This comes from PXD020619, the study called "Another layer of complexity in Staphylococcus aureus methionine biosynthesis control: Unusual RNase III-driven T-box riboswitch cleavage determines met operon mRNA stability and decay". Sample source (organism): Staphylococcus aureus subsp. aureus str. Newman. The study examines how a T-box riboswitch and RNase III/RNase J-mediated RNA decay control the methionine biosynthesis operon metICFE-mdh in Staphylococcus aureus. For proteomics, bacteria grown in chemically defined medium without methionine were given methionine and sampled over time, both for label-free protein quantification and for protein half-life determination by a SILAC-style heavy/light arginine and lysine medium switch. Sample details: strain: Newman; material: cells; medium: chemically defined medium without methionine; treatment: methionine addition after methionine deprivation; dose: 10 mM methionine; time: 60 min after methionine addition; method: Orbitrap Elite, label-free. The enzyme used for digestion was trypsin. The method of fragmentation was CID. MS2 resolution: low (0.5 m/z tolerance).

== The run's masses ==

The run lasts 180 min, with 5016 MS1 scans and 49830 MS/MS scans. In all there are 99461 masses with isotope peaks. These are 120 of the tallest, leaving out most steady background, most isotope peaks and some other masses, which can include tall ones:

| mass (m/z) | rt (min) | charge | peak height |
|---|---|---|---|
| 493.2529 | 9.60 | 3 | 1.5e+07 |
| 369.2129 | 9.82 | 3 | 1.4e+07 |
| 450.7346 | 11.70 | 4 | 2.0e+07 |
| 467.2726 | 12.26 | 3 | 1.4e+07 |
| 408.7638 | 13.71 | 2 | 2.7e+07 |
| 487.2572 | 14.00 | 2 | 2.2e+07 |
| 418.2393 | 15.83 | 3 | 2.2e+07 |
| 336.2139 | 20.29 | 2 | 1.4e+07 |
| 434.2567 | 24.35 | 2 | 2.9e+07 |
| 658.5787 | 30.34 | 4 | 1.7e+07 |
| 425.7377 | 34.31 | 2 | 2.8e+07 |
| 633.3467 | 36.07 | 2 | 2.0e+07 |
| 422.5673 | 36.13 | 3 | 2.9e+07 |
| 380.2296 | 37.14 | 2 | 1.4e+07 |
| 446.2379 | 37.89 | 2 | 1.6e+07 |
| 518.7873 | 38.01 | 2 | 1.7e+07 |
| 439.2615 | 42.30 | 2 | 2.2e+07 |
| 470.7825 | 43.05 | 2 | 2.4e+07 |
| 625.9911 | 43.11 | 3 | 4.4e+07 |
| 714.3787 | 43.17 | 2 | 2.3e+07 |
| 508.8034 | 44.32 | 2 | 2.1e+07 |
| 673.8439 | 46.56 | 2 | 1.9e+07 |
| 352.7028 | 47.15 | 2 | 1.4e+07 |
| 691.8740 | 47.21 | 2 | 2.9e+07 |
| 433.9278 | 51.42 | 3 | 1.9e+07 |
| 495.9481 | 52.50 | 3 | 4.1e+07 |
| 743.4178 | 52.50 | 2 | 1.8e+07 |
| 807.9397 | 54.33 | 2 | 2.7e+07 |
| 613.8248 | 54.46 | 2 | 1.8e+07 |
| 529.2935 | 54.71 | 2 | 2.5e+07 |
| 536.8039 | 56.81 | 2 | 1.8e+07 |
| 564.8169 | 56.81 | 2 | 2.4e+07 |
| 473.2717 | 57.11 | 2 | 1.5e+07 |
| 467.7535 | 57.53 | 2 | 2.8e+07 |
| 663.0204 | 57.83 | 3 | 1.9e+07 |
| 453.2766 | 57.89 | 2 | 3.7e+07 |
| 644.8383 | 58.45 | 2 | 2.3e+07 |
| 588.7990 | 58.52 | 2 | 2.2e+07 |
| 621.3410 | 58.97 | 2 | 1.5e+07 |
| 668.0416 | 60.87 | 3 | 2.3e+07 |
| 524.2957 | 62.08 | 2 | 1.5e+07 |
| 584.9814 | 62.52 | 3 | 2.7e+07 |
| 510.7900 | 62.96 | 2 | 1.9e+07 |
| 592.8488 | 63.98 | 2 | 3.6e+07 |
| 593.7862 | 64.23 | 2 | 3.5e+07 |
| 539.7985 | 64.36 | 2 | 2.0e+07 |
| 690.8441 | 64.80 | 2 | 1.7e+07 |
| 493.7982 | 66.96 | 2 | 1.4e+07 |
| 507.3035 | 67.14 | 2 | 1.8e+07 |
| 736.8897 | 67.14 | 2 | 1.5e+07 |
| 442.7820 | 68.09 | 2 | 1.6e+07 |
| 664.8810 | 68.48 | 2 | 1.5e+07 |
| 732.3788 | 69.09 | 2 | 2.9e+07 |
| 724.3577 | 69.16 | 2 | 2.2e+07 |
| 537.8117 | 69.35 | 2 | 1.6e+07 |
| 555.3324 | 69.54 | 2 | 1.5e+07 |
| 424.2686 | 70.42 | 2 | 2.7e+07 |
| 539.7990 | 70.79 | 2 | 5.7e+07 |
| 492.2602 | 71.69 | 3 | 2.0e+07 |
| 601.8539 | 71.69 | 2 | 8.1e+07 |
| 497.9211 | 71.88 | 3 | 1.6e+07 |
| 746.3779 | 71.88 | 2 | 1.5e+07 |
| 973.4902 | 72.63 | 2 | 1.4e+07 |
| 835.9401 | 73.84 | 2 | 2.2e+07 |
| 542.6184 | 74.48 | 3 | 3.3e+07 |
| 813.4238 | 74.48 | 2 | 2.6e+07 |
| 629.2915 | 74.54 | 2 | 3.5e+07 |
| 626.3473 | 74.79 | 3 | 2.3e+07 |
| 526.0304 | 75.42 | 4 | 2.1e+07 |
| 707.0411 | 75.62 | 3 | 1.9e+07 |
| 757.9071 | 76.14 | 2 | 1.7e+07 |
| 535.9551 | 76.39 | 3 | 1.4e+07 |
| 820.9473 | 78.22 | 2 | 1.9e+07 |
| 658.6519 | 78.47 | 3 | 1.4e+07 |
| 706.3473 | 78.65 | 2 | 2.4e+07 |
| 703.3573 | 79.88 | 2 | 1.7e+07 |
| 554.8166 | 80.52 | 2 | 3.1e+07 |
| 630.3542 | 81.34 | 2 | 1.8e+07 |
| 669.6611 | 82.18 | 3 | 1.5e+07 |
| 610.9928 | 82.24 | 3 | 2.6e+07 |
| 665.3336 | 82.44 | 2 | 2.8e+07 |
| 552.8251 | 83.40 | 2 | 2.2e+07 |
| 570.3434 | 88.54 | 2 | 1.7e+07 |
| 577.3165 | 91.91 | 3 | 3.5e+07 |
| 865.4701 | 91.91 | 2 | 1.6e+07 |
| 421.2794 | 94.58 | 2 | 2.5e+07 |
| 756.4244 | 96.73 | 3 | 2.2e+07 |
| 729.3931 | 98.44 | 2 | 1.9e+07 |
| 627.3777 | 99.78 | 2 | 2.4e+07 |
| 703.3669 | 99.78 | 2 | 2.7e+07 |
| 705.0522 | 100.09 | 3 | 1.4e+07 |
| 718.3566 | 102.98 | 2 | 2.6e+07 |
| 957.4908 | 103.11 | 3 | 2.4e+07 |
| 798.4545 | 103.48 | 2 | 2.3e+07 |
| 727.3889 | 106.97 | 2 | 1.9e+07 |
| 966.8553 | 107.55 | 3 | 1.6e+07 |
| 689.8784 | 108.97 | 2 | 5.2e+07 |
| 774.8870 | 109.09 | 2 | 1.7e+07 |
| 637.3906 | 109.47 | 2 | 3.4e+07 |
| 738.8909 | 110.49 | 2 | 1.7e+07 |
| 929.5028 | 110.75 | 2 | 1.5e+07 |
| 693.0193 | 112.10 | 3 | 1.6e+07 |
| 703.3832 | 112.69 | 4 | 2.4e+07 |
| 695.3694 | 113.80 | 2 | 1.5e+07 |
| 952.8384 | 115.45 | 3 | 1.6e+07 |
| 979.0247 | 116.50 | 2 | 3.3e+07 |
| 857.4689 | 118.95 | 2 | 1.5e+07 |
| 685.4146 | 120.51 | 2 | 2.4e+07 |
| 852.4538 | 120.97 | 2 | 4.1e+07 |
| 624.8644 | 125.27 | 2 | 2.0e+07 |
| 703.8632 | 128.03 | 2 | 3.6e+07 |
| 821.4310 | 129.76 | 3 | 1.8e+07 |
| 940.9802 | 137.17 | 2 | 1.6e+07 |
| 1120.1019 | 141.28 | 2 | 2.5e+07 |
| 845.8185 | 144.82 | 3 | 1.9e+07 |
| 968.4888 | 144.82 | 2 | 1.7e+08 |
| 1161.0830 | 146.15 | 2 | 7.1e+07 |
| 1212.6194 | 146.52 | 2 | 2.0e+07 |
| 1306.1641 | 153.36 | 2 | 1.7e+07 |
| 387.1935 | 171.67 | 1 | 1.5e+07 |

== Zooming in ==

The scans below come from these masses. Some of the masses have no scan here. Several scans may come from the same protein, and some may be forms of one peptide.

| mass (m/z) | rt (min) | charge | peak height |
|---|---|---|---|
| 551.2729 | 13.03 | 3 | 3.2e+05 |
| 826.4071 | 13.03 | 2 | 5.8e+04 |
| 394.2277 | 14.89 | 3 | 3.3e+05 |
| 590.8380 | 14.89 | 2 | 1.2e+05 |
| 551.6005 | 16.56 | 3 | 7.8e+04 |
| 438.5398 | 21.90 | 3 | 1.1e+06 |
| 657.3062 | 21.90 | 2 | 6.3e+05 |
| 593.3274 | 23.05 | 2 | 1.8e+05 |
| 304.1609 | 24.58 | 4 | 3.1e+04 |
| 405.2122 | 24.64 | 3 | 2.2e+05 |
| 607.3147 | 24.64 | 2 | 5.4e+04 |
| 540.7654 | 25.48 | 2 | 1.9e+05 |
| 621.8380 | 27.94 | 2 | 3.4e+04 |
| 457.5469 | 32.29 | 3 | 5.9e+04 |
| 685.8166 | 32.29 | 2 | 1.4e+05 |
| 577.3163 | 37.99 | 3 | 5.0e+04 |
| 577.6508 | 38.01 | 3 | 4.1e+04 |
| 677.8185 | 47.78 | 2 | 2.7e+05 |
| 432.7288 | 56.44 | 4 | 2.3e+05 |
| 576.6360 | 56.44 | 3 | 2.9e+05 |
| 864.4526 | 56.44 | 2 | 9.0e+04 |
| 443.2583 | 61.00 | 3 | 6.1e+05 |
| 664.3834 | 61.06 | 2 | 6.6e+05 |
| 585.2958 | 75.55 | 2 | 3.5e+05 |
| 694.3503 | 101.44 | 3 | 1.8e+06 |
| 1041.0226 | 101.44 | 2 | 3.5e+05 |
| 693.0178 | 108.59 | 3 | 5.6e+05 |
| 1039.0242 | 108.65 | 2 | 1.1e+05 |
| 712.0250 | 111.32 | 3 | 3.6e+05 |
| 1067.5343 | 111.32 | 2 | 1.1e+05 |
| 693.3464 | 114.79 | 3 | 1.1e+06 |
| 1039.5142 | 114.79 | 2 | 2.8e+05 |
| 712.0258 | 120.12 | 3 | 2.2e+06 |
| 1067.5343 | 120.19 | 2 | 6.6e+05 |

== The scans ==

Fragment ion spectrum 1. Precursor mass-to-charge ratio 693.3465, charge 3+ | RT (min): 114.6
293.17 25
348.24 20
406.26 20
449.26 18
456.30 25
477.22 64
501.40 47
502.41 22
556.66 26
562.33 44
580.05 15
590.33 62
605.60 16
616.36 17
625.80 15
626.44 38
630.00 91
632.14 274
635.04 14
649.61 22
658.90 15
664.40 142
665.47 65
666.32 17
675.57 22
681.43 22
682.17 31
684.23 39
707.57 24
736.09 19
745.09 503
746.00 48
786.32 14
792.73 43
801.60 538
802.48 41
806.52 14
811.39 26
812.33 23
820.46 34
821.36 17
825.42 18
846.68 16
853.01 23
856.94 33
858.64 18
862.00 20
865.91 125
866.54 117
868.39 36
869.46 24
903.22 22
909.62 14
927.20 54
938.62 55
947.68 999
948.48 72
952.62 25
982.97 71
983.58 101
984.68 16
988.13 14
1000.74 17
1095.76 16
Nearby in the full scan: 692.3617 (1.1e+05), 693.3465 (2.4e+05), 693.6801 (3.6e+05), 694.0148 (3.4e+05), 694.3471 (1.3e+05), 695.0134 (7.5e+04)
Fragment matches: 501.40 [y4] | 664.40 [y5 +Y] | 811.39 [y6 +F] | 868.39 [y7 +G] | 983.58 [y8 +D] | 630.00 [y10²⁺ +FK] | 745.09 [y12²⁺ +N(deam)D] | 801.60 [y13²⁺ +I] | 865.91 [y14²⁺ +E] | 947.68 [y15²⁺ +Y] | 632.14 [y15³⁺] | 982.97 [y16²⁺ +A] | 477.22 [b4] | 590.33 [b5 +I] | 820.46 [b7 +N(deam)D] | 903.22 [b15²⁺] | 952.62 [b16²⁺ +V] | 665.47 [y5 isotope] | 821.36 [b7 isotope] | 869.46 [y7 isotope] | 984.68 [y8 isotope]
Candidate: LAYEIN(deam)DFKDGFYNIVR
Posterior probability: 0.95
Protein: Small ribosomal subunit protein bS6 (rpsF, A6QE47)

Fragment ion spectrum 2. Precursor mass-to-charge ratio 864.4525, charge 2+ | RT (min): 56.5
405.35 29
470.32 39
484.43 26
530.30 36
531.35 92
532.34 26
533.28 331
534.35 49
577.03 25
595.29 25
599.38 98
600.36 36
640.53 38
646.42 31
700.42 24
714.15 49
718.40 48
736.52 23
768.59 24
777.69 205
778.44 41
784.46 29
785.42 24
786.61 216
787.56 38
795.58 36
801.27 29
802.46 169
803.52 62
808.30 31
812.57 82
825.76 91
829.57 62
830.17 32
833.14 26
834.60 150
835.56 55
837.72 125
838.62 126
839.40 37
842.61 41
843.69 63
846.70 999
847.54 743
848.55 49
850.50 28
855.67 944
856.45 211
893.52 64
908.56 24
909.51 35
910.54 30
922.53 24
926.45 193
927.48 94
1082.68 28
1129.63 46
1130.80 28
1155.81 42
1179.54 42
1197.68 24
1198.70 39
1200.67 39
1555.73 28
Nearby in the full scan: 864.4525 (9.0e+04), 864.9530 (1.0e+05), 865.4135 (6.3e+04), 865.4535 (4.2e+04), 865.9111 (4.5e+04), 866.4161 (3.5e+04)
Fragment matches: 531.35 [y4] | 646.42 [y5 +D] | 802.46 [y6 +R] | 1129.63 [y9 +IVD] | 484.43 [b4] | 599.38 [b5 +D] | 926.45 [b8 +IVD] | 1082.68 [b9 +R] | 1197.68 [b10 +D] | 777.69 [b13²⁺ +VWA] | 784.46 [y6-H2O] | 908.56 [b8-H2O] | 909.51 [b8-NH3] | 1179.54 [b10-H2O] | 855.67 [precursor-H2O²⁺] | 532.34 [y4 isotope] | 600.36 [b5 isotope] | 803.52 [y6 isotope] | 927.48 [b8 isotope] | 1130.80 [y9 isotope]
Candidate: NNRVDIVDRDVWAR
Posterior probability: 0.90
Protein: Ferrichrome ABC transporter lipoprotein (NWMN_2078, A0A0H3K9U6)

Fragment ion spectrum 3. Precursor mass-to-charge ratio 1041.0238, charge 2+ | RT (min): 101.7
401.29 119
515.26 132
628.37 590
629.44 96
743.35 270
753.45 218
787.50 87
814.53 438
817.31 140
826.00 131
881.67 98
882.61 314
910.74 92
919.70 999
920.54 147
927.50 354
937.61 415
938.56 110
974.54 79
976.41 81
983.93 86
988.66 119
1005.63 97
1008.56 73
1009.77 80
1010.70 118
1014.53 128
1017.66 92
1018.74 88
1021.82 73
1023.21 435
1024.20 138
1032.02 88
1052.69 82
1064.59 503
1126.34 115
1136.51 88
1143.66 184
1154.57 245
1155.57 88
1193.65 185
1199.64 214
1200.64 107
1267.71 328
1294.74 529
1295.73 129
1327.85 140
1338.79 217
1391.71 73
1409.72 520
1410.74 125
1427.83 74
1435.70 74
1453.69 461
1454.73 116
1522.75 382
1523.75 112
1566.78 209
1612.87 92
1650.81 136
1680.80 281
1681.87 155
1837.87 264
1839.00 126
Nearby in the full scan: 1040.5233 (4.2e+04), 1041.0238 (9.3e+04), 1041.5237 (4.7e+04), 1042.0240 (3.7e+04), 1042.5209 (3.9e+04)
Fragment matches: 401.29 [y3 +PER] | 515.26 [y4 +N] | 628.37 [y5 +L] | 743.35 [y6 +D] | 814.53 [y7 +A] | 927.50 [y8 +L] | 1064.59 [y9 +H] | 1193.65 [y10 +E] | 1294.74 [y11 +T] | 1409.72 [y12 +D] | 1522.75 [y13 +L] | 1650.81 [y14 +Q] | 826.00 [y14²⁺] | 882.61 [y15²⁺ +L] | 787.50 [b7] | 1154.57 [b10 +TEH] | 1267.71 [b11 +L] | 1338.79 [b12 +A] | 1453.69 [b13 +D] | 1566.78 [b14 +L] | 1680.80 [b15 +N] | 1391.71 [y12-H2O] | 1136.51 [b10-H2O] | 1435.70 [b13-H2O] | 1032.02 [precursor-H2O²⁺] | 629.44 [y5 isotope] | 1155.57 [b10 isotope] | 1295.73 [y11 isotope] | 1410.74 [y12 isotope] | 1454.73 [b13 isotope] | 1523.75 [y13 isotope] | 1681.87 [b15 isotope]
Candidate: GPYLQLDTEHLADLNPER
Posterior probability: 0.99
Protein: Ferrichrome ABC transporter lipoprotein (NWMN_2078, A0A0H3K9U6)

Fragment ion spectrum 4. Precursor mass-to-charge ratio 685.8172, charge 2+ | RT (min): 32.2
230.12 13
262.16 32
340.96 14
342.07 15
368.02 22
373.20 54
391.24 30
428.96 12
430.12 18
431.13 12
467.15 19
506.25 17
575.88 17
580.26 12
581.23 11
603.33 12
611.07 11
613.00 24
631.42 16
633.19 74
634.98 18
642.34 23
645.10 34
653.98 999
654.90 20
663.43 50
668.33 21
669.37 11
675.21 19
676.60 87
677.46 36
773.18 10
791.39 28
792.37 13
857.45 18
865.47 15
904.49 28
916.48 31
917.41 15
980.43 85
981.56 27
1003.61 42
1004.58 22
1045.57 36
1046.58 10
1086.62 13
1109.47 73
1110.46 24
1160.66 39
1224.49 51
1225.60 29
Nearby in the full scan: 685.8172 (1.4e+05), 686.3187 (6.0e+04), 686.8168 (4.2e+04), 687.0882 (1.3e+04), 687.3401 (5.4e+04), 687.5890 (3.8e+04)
Fragment matches: 262.16 [y2 +DK] | 391.24 [y3 +E] | 506.25 [y4 +D] | 791.39 [y6 +RE] | 904.49 [y7 +I] | 1003.61 [y8 +V] | 368.02 [b2 +(cam)-YM(ox)] | 865.47 [b6] | 980.43 [b7 +D] | 1109.47 [b8 +E] | 1224.49 [b9 +D] | 373.20 [y3-H2O] | 676.60 [precursor-H2O²⁺] | 792.37 [y6 isotope] | 981.56 [b7 isotope] | 1004.58 [y8 isotope] | 1110.46 [b8 isotope] | 1225.60 [b9 isotope]
Candidate: (cam)-YM(ox)VIREDEDK
Posterior probability: 0.90
Protein: Small ribosomal subunit protein bS6 (rpsF, A6QE47)

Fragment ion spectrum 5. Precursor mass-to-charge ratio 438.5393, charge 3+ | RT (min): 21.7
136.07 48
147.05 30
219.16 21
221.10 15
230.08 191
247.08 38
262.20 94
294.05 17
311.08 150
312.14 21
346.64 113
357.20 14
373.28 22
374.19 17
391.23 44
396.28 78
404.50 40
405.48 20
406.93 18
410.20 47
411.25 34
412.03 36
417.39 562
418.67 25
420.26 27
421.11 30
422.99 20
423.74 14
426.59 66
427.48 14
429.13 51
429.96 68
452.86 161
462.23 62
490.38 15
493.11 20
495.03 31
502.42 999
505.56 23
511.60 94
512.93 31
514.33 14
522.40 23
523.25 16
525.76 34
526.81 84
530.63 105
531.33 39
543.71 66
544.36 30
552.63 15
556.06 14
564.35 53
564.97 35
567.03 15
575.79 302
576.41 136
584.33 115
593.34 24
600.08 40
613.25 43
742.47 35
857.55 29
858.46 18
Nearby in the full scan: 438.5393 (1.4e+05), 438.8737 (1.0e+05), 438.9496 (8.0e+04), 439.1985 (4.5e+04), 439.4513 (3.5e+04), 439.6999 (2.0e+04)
Relative to scan 4, the neutral mass is about 57.02 Da lighter. Shared peaks include scan 4's y2 and y3. Shifted by that mass: that scan's b2 to 311.08.
Fragment matches: 147.05 [y1 +K] | 262.20 [y2 +D] | 391.23 [y3 +E] | 452.86 [y7²⁺] | 502.42 [y8²⁺ +V] | 575.79 [y9²⁺ +M(ox)] | 311.08 [b2 +YM(ox)] | 410.20 [b3 +V] | 462.23 [b7²⁺] | 526.81 [b8²⁺ +E] | 584.33 [b9²⁺ +D] | 373.28 [y3-H2O]
Candidate: YM(ox)VIREDEDK
Posterior probability: 0.99
Protein: Small ribosomal subunit protein bS6 (rpsF, A6QE47)

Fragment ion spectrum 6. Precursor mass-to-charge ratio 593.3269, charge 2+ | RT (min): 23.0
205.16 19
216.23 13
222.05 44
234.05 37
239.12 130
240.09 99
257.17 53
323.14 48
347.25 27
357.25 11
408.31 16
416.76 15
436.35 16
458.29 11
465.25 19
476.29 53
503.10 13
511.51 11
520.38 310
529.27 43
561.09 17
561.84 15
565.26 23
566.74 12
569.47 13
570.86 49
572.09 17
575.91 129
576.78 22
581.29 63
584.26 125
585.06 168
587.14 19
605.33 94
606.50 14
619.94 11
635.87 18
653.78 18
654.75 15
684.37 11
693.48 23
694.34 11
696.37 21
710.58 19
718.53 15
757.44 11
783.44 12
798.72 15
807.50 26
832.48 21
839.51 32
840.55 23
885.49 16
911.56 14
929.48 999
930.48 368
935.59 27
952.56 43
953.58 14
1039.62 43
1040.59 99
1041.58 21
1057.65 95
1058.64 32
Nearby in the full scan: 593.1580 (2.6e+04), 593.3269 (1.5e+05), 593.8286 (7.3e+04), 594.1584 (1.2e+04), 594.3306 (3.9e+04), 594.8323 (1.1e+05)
Fragment matches: 234.05 [y2 +SK] | 347.25 [y3 +I] | 476.29 [y4 +E] | 605.33 [y5 +E] | 832.48 [y7 +NL] | 929.48 [y8 +P] | 1057.65 [y9 +Q] | 529.27 [y9²⁺] | 257.17 [b2 +KQ] | 581.29 [b5 +PNL] | 839.51 [b7 +EE] | 952.56 [b8 +I] | 1040.59 [y9-NH3] | 239.12 [b2-H2O] | 693.48 [b6-NH3] | 935.59 [b8-NH3] | 520.38 [b9²⁺ or y9-H2O²⁺] | 584.26 [precursor-H2O²⁺] | 585.06 [precursor-NH3²⁺] | 606.50 [y5 isotope] | 694.34 [b6-NH3 isotope] | 930.48 [y8 isotope] | 953.58 [b8 isotope] | 1041.58 [y9-NH3 isotope] | 1058.64 [y9 isotope]
Candidate: KQPNLEEISK
Posterior probability: 0.99
Protein: Ferrichrome ABC transporter lipoprotein (NWMN_2078, A0A0H3K9U6)

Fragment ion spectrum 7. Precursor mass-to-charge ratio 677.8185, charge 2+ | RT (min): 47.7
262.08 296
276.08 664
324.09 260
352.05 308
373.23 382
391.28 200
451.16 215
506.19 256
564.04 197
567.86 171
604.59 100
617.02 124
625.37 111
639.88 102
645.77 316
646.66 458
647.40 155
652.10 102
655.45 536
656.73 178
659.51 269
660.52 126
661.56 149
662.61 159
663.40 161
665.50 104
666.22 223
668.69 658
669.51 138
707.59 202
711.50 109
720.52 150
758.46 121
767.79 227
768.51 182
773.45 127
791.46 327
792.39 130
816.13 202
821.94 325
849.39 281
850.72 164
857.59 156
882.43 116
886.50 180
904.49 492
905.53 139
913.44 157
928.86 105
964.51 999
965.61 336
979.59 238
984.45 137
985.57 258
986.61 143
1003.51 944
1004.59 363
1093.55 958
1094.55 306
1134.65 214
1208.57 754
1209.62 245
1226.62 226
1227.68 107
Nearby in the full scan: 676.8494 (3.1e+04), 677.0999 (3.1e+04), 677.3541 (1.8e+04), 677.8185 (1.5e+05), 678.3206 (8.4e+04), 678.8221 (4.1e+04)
Against scan 4, the neutral mass is about 16.00 Da lighter. The peaks in common include that scan's y2, y3, y4, y6, y7 and y8. Moved by the same mass: scan 4's b2 to 352.05, b6 to 849.39, b7 to 964.51, b8 to 1093.55, b9 to 1208.57.
Fragment matches: 262.08 [y2 +DK] | 391.28 [y3 +E] | 506.19 [y4 +D] | 791.46 [y6 +RE] | 904.49 [y7 +I] | 1003.51 [y8 +V] | 1134.65 [y9 +M] | 567.86 [y9²⁺] | 352.05 [b2 +(cam)-YM] | 451.16 [b3 +V] | 720.52 [b5 +IR] | 849.39 [b6 +E] | 964.51 [b7 +D] | 1093.55 [b8 +E] | 1208.57 [b9 +D] | 373.23 [y3-H2O] | 324.09 [a2] | 668.69 [precursor-H2O²⁺] | 792.39 [y6 isotope] | 905.53 [y7 isotope] | 965.61 [b7 isotope] | 1004.59 [y8 isotope] | 1094.55 [b8 isotope] | 1209.62 [b9 isotope]
Candidate: (cam)-YMVIREDEDK
Posterior probability: 0.90
Protein: Small ribosomal subunit protein bS6 (rpsF, A6QE47)

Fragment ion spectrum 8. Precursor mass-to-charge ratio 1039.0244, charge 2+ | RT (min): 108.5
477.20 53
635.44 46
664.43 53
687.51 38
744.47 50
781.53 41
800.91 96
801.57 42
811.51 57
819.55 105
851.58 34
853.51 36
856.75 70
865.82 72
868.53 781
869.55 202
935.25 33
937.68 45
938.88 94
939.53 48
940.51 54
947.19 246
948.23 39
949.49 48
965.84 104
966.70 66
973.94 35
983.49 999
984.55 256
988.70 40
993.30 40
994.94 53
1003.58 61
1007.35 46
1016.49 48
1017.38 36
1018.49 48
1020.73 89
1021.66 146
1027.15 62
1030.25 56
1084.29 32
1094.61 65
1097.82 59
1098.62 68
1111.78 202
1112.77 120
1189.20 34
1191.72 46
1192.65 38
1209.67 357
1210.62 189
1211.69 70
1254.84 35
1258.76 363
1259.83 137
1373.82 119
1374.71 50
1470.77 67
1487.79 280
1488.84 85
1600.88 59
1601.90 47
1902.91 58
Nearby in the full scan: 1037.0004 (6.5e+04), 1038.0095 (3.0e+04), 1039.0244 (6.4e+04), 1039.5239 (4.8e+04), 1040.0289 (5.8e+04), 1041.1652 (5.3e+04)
Relative to scan 1, this peptide measures about 0.98 Da lighter. Recurring here: that scan's b4, y5, y6, y7, y8 and y15²⁺.
Fragment matches: 664.43 [y5] | 811.51 [y6 +F] | 868.53 [y7 +G] | 983.49 [y8 +D] | 1111.78 [y9 +K] | 1258.76 [y10 +F] | 1373.82 [y11 +D] | 1487.79 [y12 +N] | 744.47 [y12²⁺] | 1600.88 [y13 +I] | 800.91 [y13²⁺] | 947.19 [y15²⁺ +YE] | 477.20 [b4] | 819.55 [b7 +IND] | 1209.67 [b10 +FKD] | 1902.91 [b16] | 851.58 [y7-NH3] | 1470.77 [y12-NH3] | 949.49 [b8-NH3] | 1191.72 [b10-H2O] | 1030.25 [precursor-H2O²⁺] | 869.55 [y7 isotope] | 984.55 [y8 isotope] | 1112.77 [y9 isotope] | 1210.62 [b10 isotope] | 1259.83 [y10 isotope] | 1374.71 [y11 isotope] | 1488.84 [y12 isotope] | 1601.90 [y13 isotope]
Candidate: LAYEINDFKDGFYNIVR
Posterior probability: 0.99
Protein: Small ribosomal subunit protein bS6 (rpsF, A6QE47)

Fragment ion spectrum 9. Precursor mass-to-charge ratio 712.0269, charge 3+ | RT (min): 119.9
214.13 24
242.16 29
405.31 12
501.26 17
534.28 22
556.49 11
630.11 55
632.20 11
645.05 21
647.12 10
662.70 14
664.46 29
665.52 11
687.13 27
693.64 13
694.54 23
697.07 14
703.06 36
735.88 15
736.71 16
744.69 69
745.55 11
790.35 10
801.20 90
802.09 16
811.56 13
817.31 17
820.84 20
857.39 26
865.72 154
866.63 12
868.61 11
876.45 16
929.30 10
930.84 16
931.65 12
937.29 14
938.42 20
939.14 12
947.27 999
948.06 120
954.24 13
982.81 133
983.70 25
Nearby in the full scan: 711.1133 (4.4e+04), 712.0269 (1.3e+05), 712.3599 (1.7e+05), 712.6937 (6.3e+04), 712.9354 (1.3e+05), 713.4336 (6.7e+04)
Compared with scan 8, this peptide measures about 57.02 Da heavier. Shared peaks include that scan's y5, y12²⁺, y13²⁺ and y15²⁺. Shifted by that mass: that scan's b4 to 534.28.
Fragment matches: 664.46 [y5] | 630.11 [y10²⁺] | 744.69 [y12²⁺ +ND] | 801.20 [y13²⁺ +I] | 947.27 [y15²⁺ +YE] | 982.81 [y16²⁺ +A] | 242.16 [b2 +(cam)-LA] | 534.28 [b4 +YE] | 214.13 [a2] | 865.72 [y14²⁺ or b14-H2O²⁺] | 665.52 [y5 isotope]
Candidate: (cam)-LAYEINDFKDGFYNIVR
Posterior probability: 0.85
Lower-ranked matches: none of these (confidence 0.15)
Protein: Small ribosomal subunit protein bS6 (rpsF, A6QE47)

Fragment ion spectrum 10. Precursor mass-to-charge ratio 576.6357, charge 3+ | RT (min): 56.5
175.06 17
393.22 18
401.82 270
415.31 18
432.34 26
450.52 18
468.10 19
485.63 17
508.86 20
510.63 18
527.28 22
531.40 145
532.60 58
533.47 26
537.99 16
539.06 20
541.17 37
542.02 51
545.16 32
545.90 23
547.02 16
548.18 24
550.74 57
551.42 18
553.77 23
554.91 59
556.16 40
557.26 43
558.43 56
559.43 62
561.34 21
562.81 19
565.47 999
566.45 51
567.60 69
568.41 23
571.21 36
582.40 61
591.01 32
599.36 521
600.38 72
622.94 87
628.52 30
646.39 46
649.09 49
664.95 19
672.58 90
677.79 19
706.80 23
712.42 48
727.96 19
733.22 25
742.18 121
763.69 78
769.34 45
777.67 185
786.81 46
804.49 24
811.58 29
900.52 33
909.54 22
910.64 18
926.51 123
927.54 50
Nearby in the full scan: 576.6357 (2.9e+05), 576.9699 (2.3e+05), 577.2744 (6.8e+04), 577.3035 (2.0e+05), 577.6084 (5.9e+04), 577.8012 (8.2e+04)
Same neutral mass as scan 2, at another charge and at about the same time. The peaks in common include that scan's b8, b13²⁺, y4 and y5.
Fragment matches: 432.34 [y3 +WAR] | 531.40 [y4 +V] | 646.39 [y5 +D] | 401.82 [y6²⁺ +R] | 565.47 [y9²⁺ +IVD] | 622.94 [y10²⁺ +D] | 672.58 [y11²⁺ +V] | 712.42 [b6] | 811.58 [b7 +V] | 926.51 [b8 +D] | 542.02 [b9²⁺ +R] | 742.18 [b12²⁺ +DVW] | 777.67 [b13²⁺ +A] | 900.52 [y7-NH3] | 909.54 [b8-NH3] | 599.36 [b5 or b10²⁺] | 532.60 [y4 isotope] | 927.54 [b8 isotope]
Candidate: NNRVDIVDRDVWAR
Posterior probability: 0.99
Protein: Ferrichrome ABC transporter lipoprotein (NWMN_2078, A0A0H3K9U6)

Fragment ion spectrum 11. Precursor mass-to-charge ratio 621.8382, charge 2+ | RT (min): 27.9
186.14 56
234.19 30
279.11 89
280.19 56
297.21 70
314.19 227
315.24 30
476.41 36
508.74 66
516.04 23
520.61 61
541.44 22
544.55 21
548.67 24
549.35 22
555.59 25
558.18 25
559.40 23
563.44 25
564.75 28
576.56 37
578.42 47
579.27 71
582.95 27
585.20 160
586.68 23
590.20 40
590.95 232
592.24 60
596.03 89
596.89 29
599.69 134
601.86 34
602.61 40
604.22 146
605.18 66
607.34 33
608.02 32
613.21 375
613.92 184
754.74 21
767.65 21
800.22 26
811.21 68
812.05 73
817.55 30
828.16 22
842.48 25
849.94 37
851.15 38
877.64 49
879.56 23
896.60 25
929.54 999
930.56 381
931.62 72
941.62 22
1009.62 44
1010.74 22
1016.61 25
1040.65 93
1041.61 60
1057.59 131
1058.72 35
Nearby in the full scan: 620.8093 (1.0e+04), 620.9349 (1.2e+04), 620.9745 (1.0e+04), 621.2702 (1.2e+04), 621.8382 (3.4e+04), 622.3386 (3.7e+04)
Fragment matches: 234.19 [y2 +SK] | 476.41 [y4 +EI] | 929.54 [y8] | 1057.59 [y9 +Q] | 314.19 [b2 +K(cam)Q] | 896.60 [b7] | 1009.62 [b8 +I] | 1040.65 [y9-NH3] | 297.21 [b2-NH3] | 879.56 [b7-NH3] | 613.21 [precursor-H2O²⁺] | 930.56 [y8 isotope] | 1010.74 [b8 isotope] | 1041.61 [y9-NH3 isotope] | 1058.72 [y9 isotope]
Candidate: K(cam)QPNLEEISK
Posterior probability: 0.45
Lower-ranked matches: (cam)-KQPNLEEISK (confidence 0.40)
Protein: Ferrichrome ABC transporter lipoprotein (NWMN_2078, A0A0H3K9U6)

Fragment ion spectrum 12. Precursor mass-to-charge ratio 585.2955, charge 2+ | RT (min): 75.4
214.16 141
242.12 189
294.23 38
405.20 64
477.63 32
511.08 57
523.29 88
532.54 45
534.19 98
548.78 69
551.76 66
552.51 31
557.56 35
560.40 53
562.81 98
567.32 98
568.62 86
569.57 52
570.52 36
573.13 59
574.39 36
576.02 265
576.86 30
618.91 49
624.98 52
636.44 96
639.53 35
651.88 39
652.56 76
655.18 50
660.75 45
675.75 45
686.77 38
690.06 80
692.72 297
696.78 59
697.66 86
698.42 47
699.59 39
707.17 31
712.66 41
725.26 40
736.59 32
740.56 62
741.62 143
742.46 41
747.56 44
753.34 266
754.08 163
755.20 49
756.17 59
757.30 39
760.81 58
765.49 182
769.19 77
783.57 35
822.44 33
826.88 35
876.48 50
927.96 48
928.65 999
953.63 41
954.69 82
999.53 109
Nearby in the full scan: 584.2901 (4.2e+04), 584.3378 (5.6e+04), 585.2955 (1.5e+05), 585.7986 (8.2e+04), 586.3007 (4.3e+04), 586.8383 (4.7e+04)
Fragment matches: 294.23 [y2 +FK] | 523.29 [y4 +ND] | 636.44 [y5 +I] | 765.49 [y6 +E] | 928.65 [y7 +Y] | 999.53 [y8 +A] | 242.12 [b2 +(cam)-LA] | 405.20 [b3 +Y] | 534.19 [b4 +E] | 876.48 [b7 +IND] | 214.16 [a2]
Candidate: (cam)-LAYEINDFK
Posterior probability: 0.85
Lower-ranked matches: none of these (confidence 0.15)
Protein: Small ribosomal subunit protein bS6 (rpsF, A6QE47)

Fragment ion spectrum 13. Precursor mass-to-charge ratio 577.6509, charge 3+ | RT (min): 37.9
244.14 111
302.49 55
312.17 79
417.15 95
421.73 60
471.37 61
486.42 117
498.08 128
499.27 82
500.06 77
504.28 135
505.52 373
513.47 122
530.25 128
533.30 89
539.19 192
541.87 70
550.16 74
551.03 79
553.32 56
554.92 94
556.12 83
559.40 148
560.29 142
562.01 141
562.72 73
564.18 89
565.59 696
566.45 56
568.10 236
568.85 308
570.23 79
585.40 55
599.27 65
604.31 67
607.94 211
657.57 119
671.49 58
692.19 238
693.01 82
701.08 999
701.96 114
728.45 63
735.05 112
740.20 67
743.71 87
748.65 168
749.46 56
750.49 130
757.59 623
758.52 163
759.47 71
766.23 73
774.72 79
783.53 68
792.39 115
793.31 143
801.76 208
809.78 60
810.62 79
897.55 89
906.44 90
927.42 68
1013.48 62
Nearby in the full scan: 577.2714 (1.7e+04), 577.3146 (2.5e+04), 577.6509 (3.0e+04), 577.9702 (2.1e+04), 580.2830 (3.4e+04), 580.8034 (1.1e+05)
Fragment matches: 244.14 [y2 +PK] | 471.37 [y4 +KV] | 570.23 [y5 +V] | 671.49 [y6 +T] | 728.45 [y7 +G] | 421.73 [y8²⁺ +N] | 486.42 [y9²⁺ +E] | 607.94 [y11²⁺ +KD] | 657.57 [y12²⁺ +V] | 701.08 [y13²⁺ +S] | 757.59 [y14²⁺ +I] | 505.52 [y14³⁺] | 539.19 [y15³⁺ +T] | 417.15 [b4] | 530.25 [b10²⁺] | 792.39 [b15²⁺] | 553.32 [y5-NH3] | 312.17 [b3-H2O] | 735.05 [b14-H2O²⁺]
Candidate: DTISVKDENGTVKVPK at M+1
Posterior probability: 0.99
Protein: Ferrichrome ABC transporter lipoprotein (NWMN_2078, A0A0H3K9U6)

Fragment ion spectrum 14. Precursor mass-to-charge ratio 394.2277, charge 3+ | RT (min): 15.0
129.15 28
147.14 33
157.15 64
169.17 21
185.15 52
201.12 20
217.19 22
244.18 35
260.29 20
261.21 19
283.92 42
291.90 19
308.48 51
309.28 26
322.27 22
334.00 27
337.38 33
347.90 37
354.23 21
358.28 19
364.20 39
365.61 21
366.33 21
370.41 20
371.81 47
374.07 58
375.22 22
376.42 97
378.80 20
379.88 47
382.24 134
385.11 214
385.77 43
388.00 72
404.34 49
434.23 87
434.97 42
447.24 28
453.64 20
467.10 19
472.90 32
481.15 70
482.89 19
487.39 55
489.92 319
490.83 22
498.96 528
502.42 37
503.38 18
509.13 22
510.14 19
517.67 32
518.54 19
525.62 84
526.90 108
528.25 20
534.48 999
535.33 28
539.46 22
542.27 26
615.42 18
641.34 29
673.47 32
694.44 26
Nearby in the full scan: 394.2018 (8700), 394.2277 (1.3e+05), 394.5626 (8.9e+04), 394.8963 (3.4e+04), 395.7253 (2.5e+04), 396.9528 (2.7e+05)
Fragment matches: 147.14 [y1 +K] | 487.39 [y4 +LIN] | 615.42 [y5 +K] | 434.23 [y7²⁺ +HD] | 498.96 [y8²⁺ +E] | 534.48 [y9²⁺ +A] | 185.15 [b2 +LA] | 694.44 [b6] | 489.92 [y8-H2O²⁺] | 157.15 [a2] | 525.62 [y9-H2O²⁺ or y9-NH3²⁺]
Candidate: LAEHDKLINK
Posterior probability: 0.99
Protein: Ferrichrome ABC transporter lipoprotein (NWMN_2078, A0A0H3K9U6)

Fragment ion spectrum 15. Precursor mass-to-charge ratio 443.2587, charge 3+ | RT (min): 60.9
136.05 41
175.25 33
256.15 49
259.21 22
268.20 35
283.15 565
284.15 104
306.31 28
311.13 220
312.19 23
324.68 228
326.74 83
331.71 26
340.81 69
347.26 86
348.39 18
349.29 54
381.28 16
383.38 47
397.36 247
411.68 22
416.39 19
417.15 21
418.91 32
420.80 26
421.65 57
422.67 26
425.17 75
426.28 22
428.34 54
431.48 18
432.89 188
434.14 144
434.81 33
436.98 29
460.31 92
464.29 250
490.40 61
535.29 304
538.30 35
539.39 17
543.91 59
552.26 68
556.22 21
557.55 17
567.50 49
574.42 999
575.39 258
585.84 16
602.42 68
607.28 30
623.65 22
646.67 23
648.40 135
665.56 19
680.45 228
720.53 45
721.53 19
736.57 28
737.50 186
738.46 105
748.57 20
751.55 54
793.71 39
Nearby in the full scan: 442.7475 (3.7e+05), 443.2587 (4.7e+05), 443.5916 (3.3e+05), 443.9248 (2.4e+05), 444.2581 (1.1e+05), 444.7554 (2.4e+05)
Fragment matches: 349.29 [y3 +SSR] | 464.29 [y4 +D] | 535.29 [y5 +A] | 648.40 [y6 +I] | 324.68 [y6²⁺] | 543.91 [y10²⁺] | 567.50 [b5] | 680.45 [b6 +I] | 340.81 [b6²⁺] | 793.71 [b7 +I] | 397.36 [b7²⁺] | 432.89 [b8²⁺ +A] | 490.40 [b9²⁺ +D]
Candidate: LKPDLIIADSSR
Posterior probability: 0.99
Protein: Ferrichrome ABC transporter lipoprotein (NWMN_2078, A0A0H3K9U6)

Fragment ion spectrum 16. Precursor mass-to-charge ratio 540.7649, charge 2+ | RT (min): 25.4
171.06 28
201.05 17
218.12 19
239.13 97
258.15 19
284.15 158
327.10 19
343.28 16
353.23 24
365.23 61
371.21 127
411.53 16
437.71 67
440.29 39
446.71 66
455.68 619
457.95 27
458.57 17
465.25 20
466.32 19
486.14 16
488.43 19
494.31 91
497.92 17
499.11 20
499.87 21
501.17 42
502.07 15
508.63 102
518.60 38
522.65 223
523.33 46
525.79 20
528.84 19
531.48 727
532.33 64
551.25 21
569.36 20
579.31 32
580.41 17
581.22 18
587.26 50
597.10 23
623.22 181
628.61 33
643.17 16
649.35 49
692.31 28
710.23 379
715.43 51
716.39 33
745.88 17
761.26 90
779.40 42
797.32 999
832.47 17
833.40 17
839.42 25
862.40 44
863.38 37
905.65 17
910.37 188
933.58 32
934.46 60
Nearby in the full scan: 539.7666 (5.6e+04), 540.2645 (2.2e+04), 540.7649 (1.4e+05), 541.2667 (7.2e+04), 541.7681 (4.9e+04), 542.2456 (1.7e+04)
Fragment matches: 218.12 [y2 +AK] | 365.23 [y3 +M(ox)] | 494.31 [y4 +E] | 623.22 [y5 +E] | 710.23 [y6 +S] | 797.32 [y7 +S] | 910.37 [y8 +I] | 455.68 [y8²⁺] | 171.06 [b2 +GL] | 284.15 [b3 +I] | 371.21 [b4 +S] | 587.26 [b6 +SE] | 863.38 [b8 +EM(ox)] | 934.46 [b9 +A] | 692.31 [y6-H2O] | 353.23 [b4-H2O] | 440.29 [b5-H2O] | 531.48 [precursor-H2O²⁺]
Candidate: GLISSEEM(ox)AK
Posterior probability: 0.99
Protein: Ferrichrome ABC transporter lipoprotein (NWMN_2078, A0A0H3K9U6)

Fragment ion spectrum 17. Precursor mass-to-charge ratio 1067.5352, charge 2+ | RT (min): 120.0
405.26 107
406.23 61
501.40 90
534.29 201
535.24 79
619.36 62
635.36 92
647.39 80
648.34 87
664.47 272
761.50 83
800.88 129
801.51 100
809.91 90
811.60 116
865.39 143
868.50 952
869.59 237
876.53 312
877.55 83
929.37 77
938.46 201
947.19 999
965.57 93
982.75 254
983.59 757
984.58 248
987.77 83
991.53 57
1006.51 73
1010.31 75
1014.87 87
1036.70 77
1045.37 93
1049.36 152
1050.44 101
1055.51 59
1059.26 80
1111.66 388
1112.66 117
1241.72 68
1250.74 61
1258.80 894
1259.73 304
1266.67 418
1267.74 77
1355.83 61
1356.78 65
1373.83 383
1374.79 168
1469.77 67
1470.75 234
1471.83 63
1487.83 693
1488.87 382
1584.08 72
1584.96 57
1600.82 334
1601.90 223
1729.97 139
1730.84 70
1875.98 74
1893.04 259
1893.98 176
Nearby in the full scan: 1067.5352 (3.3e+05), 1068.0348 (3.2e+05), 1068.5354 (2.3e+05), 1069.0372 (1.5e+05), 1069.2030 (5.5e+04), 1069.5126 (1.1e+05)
The same neutral mass as scan 9, in a different charge state and at about the same time. The peaks in common include that scan's b4, y5, y13²⁺, y15²⁺ and y16²⁺.
Fragment matches: 501.40 [y4] | 664.47 [y5 +Y] | 811.60 [y6 +F] | 868.50 [y7 +G] | 983.59 [y8 +D] | 1111.66 [y9 +K] | 1258.80 [y10 +F] | 1373.83 [y11 +D] | 1487.83 [y12 +N] | 1600.82 [y13 +I] | 800.88 [y13²⁺] | 1729.97 [y14 +E] | 1893.04 [y15 +Y] | 947.19 [y15²⁺] | 982.75 [y16²⁺ +A] | 405.26 [b3 +(cam)-LAY] | 534.29 [b4 +E] | 647.39 [b5 +I] | 761.50 [b6 +N] | 876.53 [b7 +D] | 1266.67 [b10 +FKD] | 1470.75 [b12 +GF] | 965.57 [y8-H2O] | 1241.72 [y10-NH3] | 1355.83 [y11-H2O] | 1356.78 [y11-NH3] | 1469.77 [y12-H2O] | 1875.98 [y15-NH3] | 1006.51 [b8-NH3] | 619.36 [a5] | 865.39 [y14²⁺ or b14-H2O²⁺] | 535.24 [b4 isotope] | 869.59 [y7 isotope] | 877.55 [b7 isotope] | 984.58 [y8 isotope] | 1112.66 [y9 isotope] | 1259.73 [y10 isotope] | 1267.74 [b10 isotope] | 1374.79 [y11 isotope] | 1471.83 [b12 isotope] | 1488.87 [y12 isotope] | 1601.90 [y13 isotope] | 1893.98 [y15 isotope]
Candidate: (cam)-LAYEINDFKDGFYNIVR
Posterior probability: 0.85
Lower-ranked matches: none of these (confidence 0.15)
Protein: Small ribosomal subunit protein bS6 (rpsF, A6QE47)

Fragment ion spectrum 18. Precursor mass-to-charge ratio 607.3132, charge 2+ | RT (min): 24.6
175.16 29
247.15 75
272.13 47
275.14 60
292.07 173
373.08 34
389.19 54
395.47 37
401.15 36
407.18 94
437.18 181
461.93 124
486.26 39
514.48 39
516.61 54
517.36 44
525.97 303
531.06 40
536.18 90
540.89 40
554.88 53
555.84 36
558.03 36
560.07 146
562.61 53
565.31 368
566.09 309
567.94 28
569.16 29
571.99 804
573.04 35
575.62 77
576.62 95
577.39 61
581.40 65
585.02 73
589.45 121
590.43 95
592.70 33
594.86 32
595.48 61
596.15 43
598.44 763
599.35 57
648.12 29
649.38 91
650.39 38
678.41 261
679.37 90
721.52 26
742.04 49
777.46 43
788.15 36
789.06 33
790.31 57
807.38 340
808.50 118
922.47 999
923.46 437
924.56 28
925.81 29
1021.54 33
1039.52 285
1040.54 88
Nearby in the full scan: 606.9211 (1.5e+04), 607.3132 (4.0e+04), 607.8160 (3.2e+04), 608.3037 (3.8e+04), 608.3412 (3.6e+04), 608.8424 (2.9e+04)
Fragment matches: 175.16 [y1 +R] | 437.18 [y3 +FD] | 565.31 [y4 +K] | 678.41 [y5 +I] | 807.38 [y6 +E] | 922.47 [y7 +D] | 461.93 [y7²⁺] | 525.97 [y8²⁺ +K] | 292.07 [b2 +YK] | 407.18 [b3 +D] | 536.18 [b4 +E] | 649.38 [b5 +I] | 777.46 [b6 +K] | 1039.52 [b8 +FD] | 272.13 [y2-H2O] | 790.31 [y6-NH3] | 275.14 [b2-NH3] | 389.19 [b3-H2O] | 1021.54 [b8-H2O] | 598.44 [precursor-H2O²⁺] | 650.39 [b5 isotope] | 679.37 [y5 isotope] | 808.50 [y6 isotope] | 923.46 [y7 isotope] | 1040.54 [b8 isotope]
Candidate: YKDEIKFDR
Posterior probability: 0.99
Protein: Ferrichrome ABC transporter lipoprotein (NWMN_2078, A0A0H3K9U6)

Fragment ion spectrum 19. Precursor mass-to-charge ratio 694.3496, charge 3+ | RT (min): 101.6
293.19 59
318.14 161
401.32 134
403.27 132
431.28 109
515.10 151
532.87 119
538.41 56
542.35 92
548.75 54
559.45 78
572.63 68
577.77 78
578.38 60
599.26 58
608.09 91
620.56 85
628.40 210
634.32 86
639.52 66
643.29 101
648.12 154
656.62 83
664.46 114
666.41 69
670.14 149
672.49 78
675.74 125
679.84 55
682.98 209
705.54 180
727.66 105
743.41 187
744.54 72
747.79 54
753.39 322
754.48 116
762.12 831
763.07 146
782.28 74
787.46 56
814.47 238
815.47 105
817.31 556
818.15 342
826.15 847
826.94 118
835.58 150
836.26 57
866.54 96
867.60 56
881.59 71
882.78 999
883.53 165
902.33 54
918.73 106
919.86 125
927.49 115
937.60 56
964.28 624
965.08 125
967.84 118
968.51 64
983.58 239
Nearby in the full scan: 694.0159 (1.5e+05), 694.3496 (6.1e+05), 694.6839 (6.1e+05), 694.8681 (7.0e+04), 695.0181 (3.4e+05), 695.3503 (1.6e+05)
Same neutral mass as scan 3, at another charge and at about the same time. Shared peaks include scan 3's b7, y3, y5, y6, y7, y8, y14²⁺ and y15²⁺.
Fragment matches: 401.32 [y3 +PER] | 628.40 [y5 +LN] | 743.41 [y6 +D] | 814.47 [y7 +A] | 927.49 [y8 +L] | 532.87 [y9²⁺ +H] | 648.12 [y11²⁺ +TE] | 705.54 [y12²⁺ +D] | 762.12 [y13²⁺ +L] | 826.15 [y14²⁺ +Q] | 882.78 [y15²⁺ +L] | 964.28 [y16²⁺ +Y] | 643.29 [y16³⁺] | 318.14 [b3 +GPY] | 431.28 [b4 +L] | 559.45 [b5 +Q] | 672.49 [b6 +L] | 787.46 [b7 +D] | 577.77 [b10²⁺ +TEH] | 634.32 [b11²⁺ +L] | 670.14 [b12²⁺ +A] | 727.66 [b13²⁺ +D] | 542.35 [b5-NH3] | 403.27 [a4] | 744.54 [y6 isotope] | 815.47 [y7 isotope]
Candidate: GPYLQLDTEHLADLNPER
Posterior probability: 0.99
Protein: Ferrichrome ABC transporter lipoprotein (NWMN_2078, A0A0H3K9U6)

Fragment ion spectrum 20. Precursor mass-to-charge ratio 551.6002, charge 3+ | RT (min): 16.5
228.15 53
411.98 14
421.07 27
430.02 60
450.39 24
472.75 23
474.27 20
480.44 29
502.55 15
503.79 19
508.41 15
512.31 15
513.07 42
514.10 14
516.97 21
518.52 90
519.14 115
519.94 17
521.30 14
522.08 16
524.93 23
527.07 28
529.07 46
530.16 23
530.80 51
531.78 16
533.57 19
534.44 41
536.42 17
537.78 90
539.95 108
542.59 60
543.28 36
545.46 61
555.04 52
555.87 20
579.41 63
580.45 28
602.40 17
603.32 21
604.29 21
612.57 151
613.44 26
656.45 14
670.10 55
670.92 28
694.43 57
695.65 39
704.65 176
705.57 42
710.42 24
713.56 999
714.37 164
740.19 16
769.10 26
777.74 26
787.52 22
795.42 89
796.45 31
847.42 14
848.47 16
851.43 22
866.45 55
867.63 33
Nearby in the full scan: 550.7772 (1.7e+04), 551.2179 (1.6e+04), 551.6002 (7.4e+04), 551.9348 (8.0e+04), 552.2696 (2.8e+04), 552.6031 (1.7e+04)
Fragment matches: 450.39 [y3 +FQR] | 579.41 [y4 +E] | 694.43 [y5 +D] | 795.42 [y6 +T] | 866.45 [y7 +A] | 555.04 [y9²⁺ +NK] | 612.57 [y10²⁺ +N(deam)] | 670.10 [y11²⁺ +D] | 713.56 [y12²⁺ +S] | 228.15 [b2 +VK] | 545.46 [b5 +SDN(deam)] | 787.52 [b7 +NK] | 480.44 [b9²⁺ +AT] | 537.78 [b10²⁺ +D] | 704.65 [y12-H2O²⁺] | 580.45 [y4 isotope] | 796.45 [y6 isotope] | 867.63 [y7 isotope]
Candidate: VKSDN(deam)NKATDEFQR
Posterior probability: 0.80
Lower-ranked matches: VKSDNN(deam)KATDEFQR (confidence 0.20)
Protein: Small ribosomal subunit protein bS6 (rpsF, A6QE47)

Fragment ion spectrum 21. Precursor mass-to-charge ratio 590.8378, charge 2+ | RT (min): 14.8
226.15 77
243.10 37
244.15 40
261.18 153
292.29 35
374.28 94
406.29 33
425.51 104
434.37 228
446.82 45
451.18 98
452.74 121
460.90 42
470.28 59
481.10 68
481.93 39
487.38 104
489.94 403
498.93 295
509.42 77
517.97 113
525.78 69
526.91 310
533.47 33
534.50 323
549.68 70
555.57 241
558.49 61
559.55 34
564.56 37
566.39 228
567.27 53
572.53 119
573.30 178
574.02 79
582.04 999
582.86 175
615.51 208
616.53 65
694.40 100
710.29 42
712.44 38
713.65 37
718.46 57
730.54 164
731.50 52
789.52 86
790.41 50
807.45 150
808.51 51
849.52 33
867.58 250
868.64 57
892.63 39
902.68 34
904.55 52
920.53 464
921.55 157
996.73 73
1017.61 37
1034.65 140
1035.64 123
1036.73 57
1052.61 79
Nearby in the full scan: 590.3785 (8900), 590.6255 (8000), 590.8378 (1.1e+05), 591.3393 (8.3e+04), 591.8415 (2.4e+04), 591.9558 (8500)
Same neutral mass as scan 14, at another charge and at about the same time. Recurring here: that scan's b6, y4, y5, y7²⁺, y8²⁺ and y9²⁺.
Fragment matches: 261.18 [y2 +NK] | 374.28 [y3 +I] | 487.38 [y4 +L] | 615.51 [y5 +K] | 730.54 [y6 +D] | 867.58 [y7 +H] | 434.37 [y7²⁺] | 996.73 [y8 +E] | 498.93 [y8²⁺] | 534.50 [y9²⁺ +A] | 451.18 [b4] | 566.39 [b5 +D] | 694.40 [b6 +K] | 807.45 [b7 +L] | 920.53 [b8 +I] | 1034.65 [b9 +N] | 517.97 [b9²⁺] | 244.15 [y2-NH3] | 470.28 [y4-NH3] | 712.44 [y6-H2O] | 849.52 [y7-H2O] | 425.51 [y7-H2O²⁺] | 489.94 [y8-H2O²⁺] | 789.52 [b7-H2O] | 902.68 [b8-H2O] | 1017.61 [b9-NH3] | 892.63 [a8] | 582.04 [precursor-H2O²⁺] | 567.27 [b5 isotope] | 616.53 [y5 isotope] | 731.50 [y6 isotope] | 808.51 [b7 isotope] | 868.64 [y7 isotope] | 921.55 [b8 isotope]
Candidate: LAEHDKLINK
Posterior probability: 0.99
Protein: Ferrichrome ABC transporter lipoprotein (NWMN_2078, A0A0H3K9U6)

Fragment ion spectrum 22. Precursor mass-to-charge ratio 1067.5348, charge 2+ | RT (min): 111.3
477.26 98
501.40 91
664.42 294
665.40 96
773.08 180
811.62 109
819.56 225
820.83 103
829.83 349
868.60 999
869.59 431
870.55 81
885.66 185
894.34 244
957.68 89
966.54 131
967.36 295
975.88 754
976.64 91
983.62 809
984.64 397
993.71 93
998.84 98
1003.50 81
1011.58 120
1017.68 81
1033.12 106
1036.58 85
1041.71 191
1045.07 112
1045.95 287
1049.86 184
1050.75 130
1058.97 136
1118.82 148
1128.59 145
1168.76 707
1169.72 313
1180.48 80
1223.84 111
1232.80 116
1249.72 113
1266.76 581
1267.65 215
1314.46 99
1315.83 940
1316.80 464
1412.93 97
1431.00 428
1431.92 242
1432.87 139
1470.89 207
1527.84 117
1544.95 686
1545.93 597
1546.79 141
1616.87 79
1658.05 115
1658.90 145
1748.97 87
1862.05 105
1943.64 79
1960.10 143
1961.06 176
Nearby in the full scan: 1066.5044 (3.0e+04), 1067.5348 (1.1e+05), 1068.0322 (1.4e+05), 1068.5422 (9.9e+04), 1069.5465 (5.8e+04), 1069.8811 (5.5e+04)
Same precursor as scan 17, but 9 min earlier. A modification may sit on another residue here, which would move the fragments between the two sites. Recurring here: scan 17's b10, b12, y4, y5, y6, y7 and y8.
Fragment matches: 501.40 [y4] | 664.42 [y5 +Y] | 811.62 [y6 +F] | 868.60 [y7 +G] | 983.62 [y8 +D] | 1168.76 [y9 +K(cam)] | 1315.83 [y10 +F] | 1431.00 [y11 +D] | 1544.95 [y12 +N] | 773.08 [y12²⁺] | 1658.05 [y13 +I] | 829.83 [y13²⁺] | 894.34 [y14²⁺ +E] | 975.88 [y15²⁺ +Y] | 477.26 [b4] | 819.56 [b7 +IND] | 1266.76 [b10 +FK(cam)D] | 1470.89 [b12 +GF] | 1960.10 [b16] | 1412.93 [y11-H2O] | 1527.84 [y12-NH3] | 1249.72 [b10-NH3] | 1616.87 [b13-NH3] | 1058.97 [precursor-H2O²⁺] | 665.40 [y5 isotope] | 869.59 [y7 isotope] | 984.64 [y8 isotope] | 1169.72 [y9 isotope] | 1267.65 [b10 isotope] | 1316.80 [y10 isotope] | 1431.92 [y11 isotope] | 1545.93 [y12 isotope] | 1658.90 [y13 isotope] | 1961.06 [b16 isotope]
Candidate: LAYEINDFK(cam)DGFYNIVR
Posterior probability: 0.85
Lower-ranked matches: none of these (confidence 0.15)
Protein: Small ribosomal subunit protein bS6 (rpsF, A6QE47)

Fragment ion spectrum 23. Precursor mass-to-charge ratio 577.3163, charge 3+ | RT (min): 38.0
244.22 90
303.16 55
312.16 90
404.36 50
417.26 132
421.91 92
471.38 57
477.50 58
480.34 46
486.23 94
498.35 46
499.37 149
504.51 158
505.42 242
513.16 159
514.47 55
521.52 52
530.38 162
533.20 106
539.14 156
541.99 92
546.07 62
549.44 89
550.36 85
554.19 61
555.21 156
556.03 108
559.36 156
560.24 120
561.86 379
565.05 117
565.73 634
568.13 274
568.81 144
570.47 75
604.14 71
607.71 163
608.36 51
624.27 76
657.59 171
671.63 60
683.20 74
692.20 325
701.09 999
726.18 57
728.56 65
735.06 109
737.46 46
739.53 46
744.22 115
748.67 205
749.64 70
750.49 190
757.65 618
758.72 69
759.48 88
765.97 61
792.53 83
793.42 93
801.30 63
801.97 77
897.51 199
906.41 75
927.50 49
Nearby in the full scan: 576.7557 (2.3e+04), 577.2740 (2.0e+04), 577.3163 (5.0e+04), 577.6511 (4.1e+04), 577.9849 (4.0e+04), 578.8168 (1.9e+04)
Fragment matches: 244.22 [y2 +PK] | 471.38 [y4 +KV] | 570.47 [y5 +V] | 671.63 [y6 +T] | 728.56 [y7 +G] | 421.91 [y8²⁺ +N] | 486.23 [y9²⁺ +E] | 607.71 [y11²⁺ +KD] | 657.59 [y12²⁺ +V] | 701.09 [y13²⁺ +S] | 757.65 [y14²⁺ +I] | 505.42 [y14³⁺] | 539.14 [y15³⁺ +T] | 417.26 [b4] | 759.48 [b7 +VKD] | 530.38 [b10²⁺ +ENG] | 744.22 [b14²⁺] | 792.53 [b15²⁺ +P] | 312.16 [b3-H2O] | 498.35 [b5-H2O] | 735.06 [b14-H2O²⁺]
Candidate: DTISVKDENGTVKVPK
Posterior probability: 0.99
Protein: Ferrichrome ABC transporter lipoprotein (NWMN_2078, A0A0H3K9U6)

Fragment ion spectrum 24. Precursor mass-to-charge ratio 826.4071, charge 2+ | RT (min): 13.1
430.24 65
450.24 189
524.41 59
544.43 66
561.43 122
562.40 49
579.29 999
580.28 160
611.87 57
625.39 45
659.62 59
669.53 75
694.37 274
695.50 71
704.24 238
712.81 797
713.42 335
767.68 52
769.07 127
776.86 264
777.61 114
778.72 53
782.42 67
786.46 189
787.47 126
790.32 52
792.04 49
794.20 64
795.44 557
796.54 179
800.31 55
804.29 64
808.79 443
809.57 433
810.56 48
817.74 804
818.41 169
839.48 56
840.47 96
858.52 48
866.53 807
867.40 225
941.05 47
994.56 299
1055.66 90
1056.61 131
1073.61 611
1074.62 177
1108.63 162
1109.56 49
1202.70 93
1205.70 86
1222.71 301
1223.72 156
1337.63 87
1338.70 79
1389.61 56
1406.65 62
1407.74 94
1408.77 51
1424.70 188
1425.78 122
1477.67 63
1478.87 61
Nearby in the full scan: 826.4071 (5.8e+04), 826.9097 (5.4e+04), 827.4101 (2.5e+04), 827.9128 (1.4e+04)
Fragment matches: 450.24 [y3 +FQR] | 579.29 [y4 +E] | 694.37 [y5 +D] | 795.44 [y6 +T] | 866.53 [y7 +A] | 994.56 [y8 +K] | 1108.63 [y9 +N] | 1222.71 [y10 +N] | 611.87 [y10²⁺] | 1337.63 [y11 +D] | 669.53 [y11²⁺] | 1424.70 [y12 +S] | 712.81 [y12²⁺] | 776.86 [y13²⁺ +K] | 430.24 [b4] | 544.43 [b5 +N] | 786.46 [b7 +NK] | 1073.61 [b10 +ATD] | 1202.70 [b11 +E] | 1477.67 [b13 +FQ] | 561.43 [y4-H2O] | 1205.70 [y10-NH3] | 1406.65 [y12-H2O] | 1407.74 [y12-NH3] | 839.48 [b8-H2O] | 840.47 [b8-NH3] | 1055.66 [b10-H2O] | 1056.61 [b10-NH3] | 817.74 [precursor-H2O²⁺] | 580.28 [y4 isotope] | 695.50 [y5 isotope] | 796.54 [y6 isotope] | 867.40 [y7 isotope] | 1074.62 [b10 isotope] | 1109.56 [y9 isotope] | 1223.72 [y10 isotope] | 1338.70 [y11 isotope] | 1408.77 [y12-NH3 isotope] | 1425.78 [y12 isotope] | 1478.87 [b13 isotope]
Candidate: VKSDNNKATDEFQR
Posterior probability: 0.99
Protein: Small ribosomal subunit protein bS6 (rpsF, A6QE47)

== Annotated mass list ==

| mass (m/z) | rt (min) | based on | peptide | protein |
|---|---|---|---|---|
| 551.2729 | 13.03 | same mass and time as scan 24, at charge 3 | VKSDNNKATDEFQR | rpsF |
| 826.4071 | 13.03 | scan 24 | VKSDNNKATDEFQR | rpsF |
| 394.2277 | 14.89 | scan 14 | LAEHDKLINK | Ferrichrome ABC transporter lipoprotein (A0A0H3K9U6) |
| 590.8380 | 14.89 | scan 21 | LAEHDKLINK | Ferrichrome ABC transporter lipoprotein (A0A0H3K9U6) |
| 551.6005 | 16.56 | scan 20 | VKSDN(deam)NKATDEFQR (site uncertain) | rpsF |
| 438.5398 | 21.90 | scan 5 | YM(ox)VIREDEDK | rpsF |
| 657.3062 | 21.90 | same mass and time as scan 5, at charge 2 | YM(ox)VIREDEDK | rpsF |
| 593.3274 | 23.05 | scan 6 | KQPNLEEISK | Ferrichrome ABC transporter lipoprotein (A0A0H3K9U6) |
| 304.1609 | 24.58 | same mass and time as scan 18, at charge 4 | YKDEIKFDR | Ferrichrome ABC transporter lipoprotein (A0A0H3K9U6) |
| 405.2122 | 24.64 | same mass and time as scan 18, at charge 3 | YKDEIKFDR | Ferrichrome ABC transporter lipoprotein (A0A0H3K9U6) |
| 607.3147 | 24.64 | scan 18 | YKDEIKFDR | Ferrichrome ABC transporter lipoprotein (A0A0H3K9U6) |
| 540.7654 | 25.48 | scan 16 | GLISSEEM(ox)AK | Ferrichrome ABC transporter lipoprotein (A0A0H3K9U6) |
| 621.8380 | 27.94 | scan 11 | K(cam)QPNLEEISK (site uncertain) | Ferrichrome ABC transporter lipoprotein (A0A0H3K9U6) |
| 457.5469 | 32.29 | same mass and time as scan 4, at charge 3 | (cam)-YM(ox)VIREDEDK | rpsF |
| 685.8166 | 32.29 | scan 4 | (cam)-YM(ox)VIREDEDK | rpsF |
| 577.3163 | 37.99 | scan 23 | DTISVKDENGTVKVPK | Ferrichrome ABC transporter lipoprotein (A0A0H3K9U6) |
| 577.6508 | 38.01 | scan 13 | DTISVKDENGTVKVPK at M+1 | Ferrichrome ABC transporter lipoprotein (A0A0H3K9U6) |
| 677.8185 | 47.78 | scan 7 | (cam)-YMVIREDEDK | rpsF |
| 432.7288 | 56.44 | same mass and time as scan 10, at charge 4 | NNRVDIVDRDVWAR | Ferrichrome ABC transporter lipoprotein (A0A0H3K9U6) |
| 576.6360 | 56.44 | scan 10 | NNRVDIVDRDVWAR | Ferrichrome ABC transporter lipoprotein (A0A0H3K9U6) |
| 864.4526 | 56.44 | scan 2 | NNRVDIVDRDVWAR | Ferrichrome ABC transporter lipoprotein (A0A0H3K9U6) |
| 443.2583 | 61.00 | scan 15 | LKPDLIIADSSR | Ferrichrome ABC transporter lipoprotein (A0A0H3K9U6) |
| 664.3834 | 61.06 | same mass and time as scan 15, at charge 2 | LKPDLIIADSSR | Ferrichrome ABC transporter lipoprotein (A0A0H3K9U6) |
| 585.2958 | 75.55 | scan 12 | (cam)-LAYEINDFK | rpsF |
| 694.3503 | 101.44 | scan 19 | GPYLQLDTEHLADLNPER | Ferrichrome ABC transporter lipoprotein (A0A0H3K9U6) |
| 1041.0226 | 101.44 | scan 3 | GPYLQLDTEHLADLNPER | Ferrichrome ABC transporter lipoprotein (A0A0H3K9U6) |
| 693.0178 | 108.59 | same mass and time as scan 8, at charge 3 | LAYEINDFKDGFYNIVR | rpsF |
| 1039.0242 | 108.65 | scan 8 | LAYEINDFKDGFYNIVR | rpsF |
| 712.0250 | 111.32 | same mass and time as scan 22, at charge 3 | LAYEINDFK(cam)DGFYNIVR | rpsF |
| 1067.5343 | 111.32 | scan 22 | LAYEINDFK(cam)DGFYNIVR | rpsF |
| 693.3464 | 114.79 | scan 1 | LAYEIN(deam)DFKDGFYNIVR | rpsF |
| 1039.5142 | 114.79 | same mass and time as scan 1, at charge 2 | LAYEIN(deam)DFKDGFYNIVR | rpsF |
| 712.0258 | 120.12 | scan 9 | (cam)-LAYEINDFKDGFYNIVR | rpsF |
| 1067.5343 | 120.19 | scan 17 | (cam)-LAYEINDFKDGFYNIVR | rpsF |

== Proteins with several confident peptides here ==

- Scans 1, 4, 5, 7, 8, 9, 12, 17, 20, 22 and 24: 4 peptides of Small ribosomal subunit protein bS6 (rpsF, A6QE47). These scans cover residues 48-78 and 89-98 of its 98 residues.
- Scans 2, 3, 6, 10, 11, 13, 14, 15, 16, 18, 19, 21 and 23: 8 peptides of Ferrichrome ABC transporter lipoprotein (NWMN_2078, A0A0H3K9U6). These scans cover residues 37-52, 105-126, 174-192, 242-259, 291-304 and 307-316 of its 327 residues.